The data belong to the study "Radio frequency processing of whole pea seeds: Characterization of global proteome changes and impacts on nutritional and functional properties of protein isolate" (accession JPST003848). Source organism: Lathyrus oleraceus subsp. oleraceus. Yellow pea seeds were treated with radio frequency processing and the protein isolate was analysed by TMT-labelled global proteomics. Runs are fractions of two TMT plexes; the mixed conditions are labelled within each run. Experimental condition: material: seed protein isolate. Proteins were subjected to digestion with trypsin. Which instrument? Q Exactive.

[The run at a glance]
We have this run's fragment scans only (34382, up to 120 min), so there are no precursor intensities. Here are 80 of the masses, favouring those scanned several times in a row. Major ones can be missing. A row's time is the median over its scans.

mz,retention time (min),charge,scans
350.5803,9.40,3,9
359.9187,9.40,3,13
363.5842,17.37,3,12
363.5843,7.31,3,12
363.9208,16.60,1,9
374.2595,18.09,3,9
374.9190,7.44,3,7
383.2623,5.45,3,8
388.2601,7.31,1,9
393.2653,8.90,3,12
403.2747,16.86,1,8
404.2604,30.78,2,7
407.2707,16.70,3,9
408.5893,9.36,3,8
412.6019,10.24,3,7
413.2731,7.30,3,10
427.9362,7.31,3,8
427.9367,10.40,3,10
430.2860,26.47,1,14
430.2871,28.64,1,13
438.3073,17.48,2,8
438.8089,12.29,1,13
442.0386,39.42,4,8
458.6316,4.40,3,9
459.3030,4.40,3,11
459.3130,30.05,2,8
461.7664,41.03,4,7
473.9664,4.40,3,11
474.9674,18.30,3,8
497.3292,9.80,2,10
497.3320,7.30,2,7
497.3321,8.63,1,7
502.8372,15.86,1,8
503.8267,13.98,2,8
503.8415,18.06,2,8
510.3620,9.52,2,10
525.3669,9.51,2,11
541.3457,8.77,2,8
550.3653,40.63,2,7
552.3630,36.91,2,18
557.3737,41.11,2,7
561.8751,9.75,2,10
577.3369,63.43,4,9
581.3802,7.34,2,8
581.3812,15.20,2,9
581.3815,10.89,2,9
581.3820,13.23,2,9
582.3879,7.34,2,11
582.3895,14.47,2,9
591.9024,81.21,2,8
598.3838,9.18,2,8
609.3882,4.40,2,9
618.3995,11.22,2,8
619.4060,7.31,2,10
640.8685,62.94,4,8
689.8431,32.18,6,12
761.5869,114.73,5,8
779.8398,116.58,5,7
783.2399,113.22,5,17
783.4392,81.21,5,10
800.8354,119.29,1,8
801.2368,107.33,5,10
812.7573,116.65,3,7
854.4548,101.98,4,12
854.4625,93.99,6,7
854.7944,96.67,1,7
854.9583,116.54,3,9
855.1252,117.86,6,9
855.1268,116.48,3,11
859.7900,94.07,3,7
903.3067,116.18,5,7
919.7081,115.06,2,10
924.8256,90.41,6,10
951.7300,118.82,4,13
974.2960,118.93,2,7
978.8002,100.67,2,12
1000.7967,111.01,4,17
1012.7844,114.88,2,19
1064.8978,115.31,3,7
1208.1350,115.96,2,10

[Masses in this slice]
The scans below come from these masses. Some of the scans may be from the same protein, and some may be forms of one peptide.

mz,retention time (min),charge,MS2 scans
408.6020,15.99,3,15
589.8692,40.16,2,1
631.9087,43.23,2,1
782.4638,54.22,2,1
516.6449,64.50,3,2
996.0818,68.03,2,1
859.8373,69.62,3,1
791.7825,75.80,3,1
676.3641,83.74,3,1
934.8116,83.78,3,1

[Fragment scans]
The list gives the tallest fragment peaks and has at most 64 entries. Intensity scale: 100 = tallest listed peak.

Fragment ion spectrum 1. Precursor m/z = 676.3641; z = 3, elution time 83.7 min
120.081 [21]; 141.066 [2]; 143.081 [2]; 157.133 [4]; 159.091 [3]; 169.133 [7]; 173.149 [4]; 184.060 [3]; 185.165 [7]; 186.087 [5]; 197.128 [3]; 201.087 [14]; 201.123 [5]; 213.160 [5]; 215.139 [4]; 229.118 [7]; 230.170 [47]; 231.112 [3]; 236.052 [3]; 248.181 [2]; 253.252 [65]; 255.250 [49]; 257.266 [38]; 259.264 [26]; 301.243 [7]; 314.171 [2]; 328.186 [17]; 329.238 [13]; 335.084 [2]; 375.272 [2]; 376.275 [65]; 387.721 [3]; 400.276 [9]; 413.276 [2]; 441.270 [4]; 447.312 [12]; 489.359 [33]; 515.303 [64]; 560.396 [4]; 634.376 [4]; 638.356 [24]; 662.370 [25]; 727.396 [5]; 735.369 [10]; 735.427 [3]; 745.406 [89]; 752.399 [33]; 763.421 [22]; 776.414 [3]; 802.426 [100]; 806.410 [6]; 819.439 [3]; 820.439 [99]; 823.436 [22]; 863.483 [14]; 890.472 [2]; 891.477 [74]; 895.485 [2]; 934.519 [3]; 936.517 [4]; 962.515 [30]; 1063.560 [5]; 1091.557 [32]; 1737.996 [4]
Assigned peaks:
b6-H2O 802.426
b6 820.439
b5-H2O 745.406
b7 891.477
y1 376.275
b3 515.303
tag ion 230.170
y4 752.399
y2 489.359
b9 1091.557
b8 962.515
b4 662.370
y3 638.356
y5 823.436
b5 763.421
Imm-F 120.081
int AE 201.087
a7 863.483
b1 329.238
y4-NH3 735.369
b2 400.276
a1 301.243
y5-NH3 806.410
int AN 186.087
a9 1063.560
a4 634.376
y6 936.517
a8 934.519
a5 735.427
int AEL 314.171
int AA 143.081
int ANC[+45.9877] 335.084
Assignment: [+229.1629]-VADFTGAAELANC[+45.9877]LK[+229.1629]
Confidence: 0.90

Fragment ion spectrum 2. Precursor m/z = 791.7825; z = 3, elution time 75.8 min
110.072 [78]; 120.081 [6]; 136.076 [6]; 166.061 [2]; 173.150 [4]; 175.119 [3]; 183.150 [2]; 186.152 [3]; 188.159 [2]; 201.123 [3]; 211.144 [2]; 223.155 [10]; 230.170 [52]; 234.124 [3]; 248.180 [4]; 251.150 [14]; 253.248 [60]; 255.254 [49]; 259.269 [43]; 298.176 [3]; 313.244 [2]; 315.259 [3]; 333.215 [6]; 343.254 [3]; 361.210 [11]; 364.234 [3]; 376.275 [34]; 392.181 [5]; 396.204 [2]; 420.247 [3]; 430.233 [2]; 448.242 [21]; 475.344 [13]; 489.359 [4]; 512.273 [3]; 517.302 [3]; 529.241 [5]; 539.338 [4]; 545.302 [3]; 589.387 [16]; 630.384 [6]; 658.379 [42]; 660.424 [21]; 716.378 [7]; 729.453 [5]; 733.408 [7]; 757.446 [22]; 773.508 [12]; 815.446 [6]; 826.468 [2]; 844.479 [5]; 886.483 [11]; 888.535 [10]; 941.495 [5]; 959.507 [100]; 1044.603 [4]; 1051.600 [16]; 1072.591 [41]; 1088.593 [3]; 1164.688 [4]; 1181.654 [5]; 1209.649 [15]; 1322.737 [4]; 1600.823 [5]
Assigned peaks:
b7 959.507
Imm-H 110.072
tag ion 230.170
b4 658.379
b8 1072.591
y1 376.275
b5 757.446
y4 660.424
b2 448.242
y3 589.387
y7 1051.600
b9 1209.649
int LH 251.150
y2 475.344
y5 773.508
b1 361.210
y6 888.535
int LH-CO 223.155
a4 630.384
a1 333.215
Imm-Y 136.076
int HLYD 529.241
b12 1600.823
a5 729.453
int LYD 392.181
a9 1181.654
b6 844.479
b7-H2O 941.495
y8 1164.688
b10 1322.737
int PLVSD 512.273
int LHL 364.234
a2 420.247
int SPL 298.176
a3 517.302
b2-H2O 430.233
int PL 211.144
b6-H2O 826.468
int PL-CO 183.150
Assignment: [+229.1629]-MSPLVSDLHLYDIANVK[+229.1629]
Confidence: 0.99

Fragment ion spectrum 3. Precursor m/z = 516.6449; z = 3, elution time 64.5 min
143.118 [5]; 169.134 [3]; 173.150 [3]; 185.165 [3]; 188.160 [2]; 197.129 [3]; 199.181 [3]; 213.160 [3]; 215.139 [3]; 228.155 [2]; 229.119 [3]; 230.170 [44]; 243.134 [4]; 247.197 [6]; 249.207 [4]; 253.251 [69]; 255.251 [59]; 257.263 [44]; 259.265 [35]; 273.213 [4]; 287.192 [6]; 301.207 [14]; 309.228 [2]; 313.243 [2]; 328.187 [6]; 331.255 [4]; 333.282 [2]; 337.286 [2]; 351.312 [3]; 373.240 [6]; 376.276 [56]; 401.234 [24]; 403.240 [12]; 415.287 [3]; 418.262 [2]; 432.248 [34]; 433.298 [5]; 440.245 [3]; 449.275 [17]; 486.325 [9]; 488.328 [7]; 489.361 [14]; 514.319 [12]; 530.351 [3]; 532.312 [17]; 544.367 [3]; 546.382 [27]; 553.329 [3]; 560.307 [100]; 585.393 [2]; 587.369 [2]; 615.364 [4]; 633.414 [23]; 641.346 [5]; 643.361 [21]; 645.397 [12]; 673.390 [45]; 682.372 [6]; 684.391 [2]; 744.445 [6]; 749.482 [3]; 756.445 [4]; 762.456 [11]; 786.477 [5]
Assigned peaks:
b3 560.307
y1 376.276
b4 673.390
tag ion 230.170
b2 432.248
y3 546.382
y4 633.414
a3 532.312
b1 301.207
y2 489.361
a4 645.397
y5 762.456
y5-H2O 744.445
b5 786.477
y9-H2O++ 615.364
a1 273.213
int LE 243.134
int LE-CO 215.139
Assignment: [+229.1629]-AMQLLESGLK[+229.1629]
Confidence: 0.99

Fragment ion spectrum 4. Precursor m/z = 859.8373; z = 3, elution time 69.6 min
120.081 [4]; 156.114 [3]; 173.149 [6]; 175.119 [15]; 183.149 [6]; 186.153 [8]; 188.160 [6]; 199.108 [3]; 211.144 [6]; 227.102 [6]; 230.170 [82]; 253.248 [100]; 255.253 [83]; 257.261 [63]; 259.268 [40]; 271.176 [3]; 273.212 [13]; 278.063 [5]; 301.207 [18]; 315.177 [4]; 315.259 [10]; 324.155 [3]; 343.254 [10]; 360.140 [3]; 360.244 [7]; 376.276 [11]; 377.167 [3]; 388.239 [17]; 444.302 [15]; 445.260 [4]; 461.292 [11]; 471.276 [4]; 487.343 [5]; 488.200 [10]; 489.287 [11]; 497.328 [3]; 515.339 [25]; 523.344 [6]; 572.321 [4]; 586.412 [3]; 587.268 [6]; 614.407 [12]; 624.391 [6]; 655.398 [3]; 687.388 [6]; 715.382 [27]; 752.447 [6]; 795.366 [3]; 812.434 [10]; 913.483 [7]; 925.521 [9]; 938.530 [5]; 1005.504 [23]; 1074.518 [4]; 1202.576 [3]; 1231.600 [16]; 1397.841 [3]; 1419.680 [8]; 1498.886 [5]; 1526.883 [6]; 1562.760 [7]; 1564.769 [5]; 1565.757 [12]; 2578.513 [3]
Assigned peaks:
tag ion 230.170
b3 515.339
b2 444.302
b4 614.407
y1 376.276
a1 315.259
b1 343.254
y2 523.344
b10 1526.883
y5 752.447
y3 624.391
a3 487.343
y6 938.530
a10 1498.886
Imm-F 120.081
a4 586.412
b9 1397.841
b3-H2O 497.328
Assignment: [+229.1629]-ITAVPAK[+229.1629]EEEIWGATFK[+229.1629]
Confidence: 0.99

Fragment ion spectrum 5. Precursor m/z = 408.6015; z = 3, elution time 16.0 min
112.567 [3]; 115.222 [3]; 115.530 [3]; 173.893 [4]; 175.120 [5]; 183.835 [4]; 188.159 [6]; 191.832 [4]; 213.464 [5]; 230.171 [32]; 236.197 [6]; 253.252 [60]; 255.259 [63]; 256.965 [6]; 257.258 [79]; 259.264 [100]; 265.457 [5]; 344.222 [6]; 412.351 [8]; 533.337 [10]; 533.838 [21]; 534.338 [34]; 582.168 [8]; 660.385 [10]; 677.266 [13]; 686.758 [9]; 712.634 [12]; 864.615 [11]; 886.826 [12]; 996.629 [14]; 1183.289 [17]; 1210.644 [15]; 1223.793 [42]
Assigned peaks: none
Assignment: none found

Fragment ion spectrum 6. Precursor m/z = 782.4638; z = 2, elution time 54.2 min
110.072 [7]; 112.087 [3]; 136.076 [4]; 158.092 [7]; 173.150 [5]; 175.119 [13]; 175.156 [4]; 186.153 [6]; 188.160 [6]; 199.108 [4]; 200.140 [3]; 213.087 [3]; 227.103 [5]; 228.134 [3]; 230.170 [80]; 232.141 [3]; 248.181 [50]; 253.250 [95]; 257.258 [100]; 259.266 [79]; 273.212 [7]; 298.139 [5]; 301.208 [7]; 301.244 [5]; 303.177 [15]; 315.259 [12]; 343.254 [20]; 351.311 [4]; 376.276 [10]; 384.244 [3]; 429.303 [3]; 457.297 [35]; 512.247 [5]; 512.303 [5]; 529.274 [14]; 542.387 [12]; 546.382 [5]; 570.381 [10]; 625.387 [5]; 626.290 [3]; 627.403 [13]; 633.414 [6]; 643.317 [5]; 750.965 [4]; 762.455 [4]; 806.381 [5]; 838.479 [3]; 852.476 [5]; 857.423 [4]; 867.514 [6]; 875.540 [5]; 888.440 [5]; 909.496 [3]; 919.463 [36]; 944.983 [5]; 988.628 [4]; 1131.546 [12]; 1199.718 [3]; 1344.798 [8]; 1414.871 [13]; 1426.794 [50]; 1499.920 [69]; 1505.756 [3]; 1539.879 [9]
Compared with scan 3, this peptide measures about 16.00 Da heavier. The peaks in common include that scan's b1, y1, y3, y4 and y5.
Assigned peaks:
tag ion 230.170
y1 376.276
b1 301.208
a1 273.212
b6-CH4SO 867.514
y4 633.414
y6 875.540
y3 546.382
b4-CH4SO 625.387
b3-CH4SO 512.303
y5 762.455
y7 988.628
b2-CH4SO 384.244
y9-CH4SO 1199.718
Assignment: [+229.1629]-AM[+15.9949]QLLESGLK[+229.1629]
Confidence: 0.90

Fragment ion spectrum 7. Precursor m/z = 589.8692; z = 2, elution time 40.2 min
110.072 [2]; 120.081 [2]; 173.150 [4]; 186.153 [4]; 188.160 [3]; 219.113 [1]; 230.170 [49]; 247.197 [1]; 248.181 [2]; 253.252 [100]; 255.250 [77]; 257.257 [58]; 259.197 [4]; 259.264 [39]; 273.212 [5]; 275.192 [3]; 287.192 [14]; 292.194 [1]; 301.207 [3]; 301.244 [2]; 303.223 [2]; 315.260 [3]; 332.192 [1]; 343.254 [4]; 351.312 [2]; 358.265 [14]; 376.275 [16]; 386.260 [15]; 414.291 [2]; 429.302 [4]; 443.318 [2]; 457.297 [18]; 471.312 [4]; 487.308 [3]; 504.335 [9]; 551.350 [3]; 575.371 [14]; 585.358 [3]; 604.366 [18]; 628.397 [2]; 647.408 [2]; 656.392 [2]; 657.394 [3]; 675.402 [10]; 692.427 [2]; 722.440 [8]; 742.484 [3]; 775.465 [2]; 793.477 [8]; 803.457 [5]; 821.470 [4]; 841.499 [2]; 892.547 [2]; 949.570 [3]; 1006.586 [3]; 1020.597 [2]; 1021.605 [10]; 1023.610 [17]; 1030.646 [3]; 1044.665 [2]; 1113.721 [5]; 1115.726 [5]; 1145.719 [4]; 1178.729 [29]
Assigned peaks:
tag ion 230.170
parent 1178.729
b3 457.297
b4 604.366
y1 376.275
b2 386.260
y3 575.371
a2 358.265
b1 287.192
b5 675.402
y2 504.335
y5 793.477
y4 722.440
b6 803.457
a1 259.197
a3 429.302
b5-H2O 657.394
y2-NH3 487.308
a5 647.408
y6 892.547
a6 775.465
Imm-F 120.081
Assignment: [+229.1629]-GVAFAQK[+229.1629]
Confidence: 0.99

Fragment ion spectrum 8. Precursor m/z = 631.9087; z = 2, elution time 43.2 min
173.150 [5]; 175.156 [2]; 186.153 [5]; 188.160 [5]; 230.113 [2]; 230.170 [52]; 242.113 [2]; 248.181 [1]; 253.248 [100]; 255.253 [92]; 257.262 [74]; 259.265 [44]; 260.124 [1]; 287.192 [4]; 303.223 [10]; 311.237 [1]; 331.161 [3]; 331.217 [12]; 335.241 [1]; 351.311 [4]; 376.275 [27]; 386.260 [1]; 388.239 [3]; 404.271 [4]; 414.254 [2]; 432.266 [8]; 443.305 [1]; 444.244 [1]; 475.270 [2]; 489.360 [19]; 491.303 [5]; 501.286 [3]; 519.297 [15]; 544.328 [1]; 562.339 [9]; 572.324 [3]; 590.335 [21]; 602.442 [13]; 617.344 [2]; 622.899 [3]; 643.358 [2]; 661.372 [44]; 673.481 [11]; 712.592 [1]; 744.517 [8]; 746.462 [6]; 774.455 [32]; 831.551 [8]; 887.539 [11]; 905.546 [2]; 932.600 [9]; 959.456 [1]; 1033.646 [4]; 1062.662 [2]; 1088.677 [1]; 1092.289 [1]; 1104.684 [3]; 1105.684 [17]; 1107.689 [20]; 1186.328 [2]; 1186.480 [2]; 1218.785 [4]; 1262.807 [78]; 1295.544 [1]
Assigned peaks:
parent 1262.807
tag ion 230.170
b5 661.372
b6 774.455
y1 376.275
b4 590.335
y2 489.360
b3 519.297
y3 602.442
b1 331.217
y4 673.481
b7 887.539
a1 303.223
a4 562.339
y7 932.600
b2 432.266
y5 744.517
y6 831.551
a6 746.462
a3 491.303
a2 404.271
b4-H2O 572.324
parent-H2O++ 622.899
b3-H2O 501.286
int TSAA 331.161
b2-H2O 414.254
b5-H2O 643.358
int TSA-H2O 242.113
int SAA 230.113
int TSA 260.124
Assignment: [+229.1629]-TTSAALLK[+229.1629]
Confidence: 0.99

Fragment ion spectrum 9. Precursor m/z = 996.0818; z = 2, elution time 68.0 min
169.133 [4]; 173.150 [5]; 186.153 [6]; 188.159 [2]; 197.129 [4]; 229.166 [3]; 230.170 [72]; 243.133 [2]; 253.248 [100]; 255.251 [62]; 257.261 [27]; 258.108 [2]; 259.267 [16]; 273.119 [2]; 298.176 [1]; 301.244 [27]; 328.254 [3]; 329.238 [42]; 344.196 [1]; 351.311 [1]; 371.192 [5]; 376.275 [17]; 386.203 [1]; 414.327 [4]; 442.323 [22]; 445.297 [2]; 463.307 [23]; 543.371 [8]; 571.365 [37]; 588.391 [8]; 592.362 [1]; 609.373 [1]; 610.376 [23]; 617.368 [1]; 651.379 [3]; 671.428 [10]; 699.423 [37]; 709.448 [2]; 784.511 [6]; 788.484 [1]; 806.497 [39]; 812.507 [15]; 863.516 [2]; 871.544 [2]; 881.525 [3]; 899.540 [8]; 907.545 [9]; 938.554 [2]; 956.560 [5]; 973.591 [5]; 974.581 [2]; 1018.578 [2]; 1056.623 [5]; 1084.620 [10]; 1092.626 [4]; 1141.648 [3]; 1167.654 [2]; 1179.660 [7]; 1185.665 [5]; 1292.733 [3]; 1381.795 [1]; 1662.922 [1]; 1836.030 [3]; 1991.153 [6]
Assigned peaks:
tag ion 230.170
b1 329.238
y5 806.497
b3 571.365
b4 699.423
a1 301.244
y3 610.376
y2 463.307
b2 442.323
y1 376.275
b5 812.507
b8 1084.620
a4 671.428
y6 907.545
a3 543.371
b6 899.540
y9 1179.660
parent 1991.153
a5 784.511
b7 956.560
a8 1056.623
b9 1185.665
int LEQ 371.192
y8 1092.626
int PV 197.129
int PV-CO 169.133
a2 414.327
y10 1292.733
b6-H2O 881.525
y4 709.448
b9-H2O 1167.654
a6 871.544
b7-H2O 938.554
y2-H2O 445.297
y7-NH3 1018.578
int LE 243.133
int SGQ 273.119
int EQ 258.108
int PVF 344.196
y5-H2O 788.484
int QLSG 386.203
int TPV 298.176
y3-H2O 592.362
y13 1662.922
b11 1381.795
Assignment: [+229.1629]-VLEQLSGQTPVFSK[+229.1629]
Confidence: 0.99

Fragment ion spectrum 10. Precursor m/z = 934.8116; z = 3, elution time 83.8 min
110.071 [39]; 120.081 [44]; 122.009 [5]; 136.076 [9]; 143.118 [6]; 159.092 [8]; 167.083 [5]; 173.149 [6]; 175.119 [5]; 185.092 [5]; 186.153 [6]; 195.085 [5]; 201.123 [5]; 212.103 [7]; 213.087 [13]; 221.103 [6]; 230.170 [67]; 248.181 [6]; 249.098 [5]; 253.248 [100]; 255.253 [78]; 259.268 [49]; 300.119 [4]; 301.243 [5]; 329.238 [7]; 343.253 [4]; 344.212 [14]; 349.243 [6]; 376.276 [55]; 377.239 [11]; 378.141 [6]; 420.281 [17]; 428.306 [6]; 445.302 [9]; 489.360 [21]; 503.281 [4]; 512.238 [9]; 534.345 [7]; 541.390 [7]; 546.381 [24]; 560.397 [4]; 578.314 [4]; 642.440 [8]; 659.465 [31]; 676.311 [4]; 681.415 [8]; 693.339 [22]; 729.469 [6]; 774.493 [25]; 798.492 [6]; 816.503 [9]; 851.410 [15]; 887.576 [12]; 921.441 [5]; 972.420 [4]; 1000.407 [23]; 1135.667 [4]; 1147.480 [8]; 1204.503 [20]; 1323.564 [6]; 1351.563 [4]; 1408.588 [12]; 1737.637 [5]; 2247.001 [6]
Assigned peaks:
tag ion 230.170
y1 376.276
Imm-F 120.081
Imm-H 110.071
y4 659.465
y5 774.493
y3 546.381
b7 1000.407
b4 693.339
y2 489.360
b9 1204.503
b6 851.410
b1 344.212
b11 1408.588
y6 887.576
b8 1147.480
y4-NH3 642.440
a10 1323.564
b10 1351.563
b3 578.314
y8-H2O 1135.667
b4-NH3 676.311
Assignment: [+229.1629]-NFSDTGC[+45.9877]FGFGIQEHIDLGIK[+229.1629]
Confidence: 0.90

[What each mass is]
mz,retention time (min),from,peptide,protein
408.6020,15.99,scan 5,no label,-
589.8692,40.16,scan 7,[+229.1629]-GVAFAQK[+229.1629],nemdh
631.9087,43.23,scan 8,[+229.1629]-TTSAALLK[+229.1629],DUF3700 domain-containing protein (A0A9D4X958)
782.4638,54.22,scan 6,[+229.1629]-AM[+15.9949]QLLESGLK[+229.1629],60S ribosomal protein L11 (A0A9D4VP59)
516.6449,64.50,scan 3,[+229.1629]-AMQLLESGLK[+229.1629],60S ribosomal protein L11 (A0A9D4VP59)
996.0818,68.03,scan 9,[+229.1629]-VLEQLSGQTPVFSK[+229.1629],60S ribosomal protein L11 (A0A9D4VP59)
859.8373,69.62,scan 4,[+229.1629]-ITAVPAK[+229.1629]EEEIWGATFK[+229.1629],DUF3700 domain-containing protein (A0A9D4X958)
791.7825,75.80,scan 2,[+229.1629]-MSPLVSDLHLYDIANVK[+229.1629],nemdh
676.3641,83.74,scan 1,[+229.1629]-VADFTGAAELANC[+45.9877]LK[+229.1629],nemdh
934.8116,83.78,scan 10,[+229.1629]-NFSDTGC[+45.9877]FGFGIQEHIDLGIK[+229.1629],60S ribosomal protein L11 (A0A9D4VP59)

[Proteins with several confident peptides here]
- Scans 1, 2 and 7: 3 peptides of malate dehydrogenase (nemdh, O81609). These scans cover residues 101-117, 132-146 and 387-393 of its 398 residues.
- Scans 3, 6, 9 and 10: 3 peptides of 60S ribosomal protein L11 (KIW84_073617, A0A9D4VP59). These scans cover residues 151-164, 191-200 and 210-230 of its 293 residues.
- Scans 4 and 8: 2 peptides of DUF3700 domain-containing protein (KIW84_041132, A0A9D4X958). These scans cover residues 28-35 and 209-225 of its 236 residues.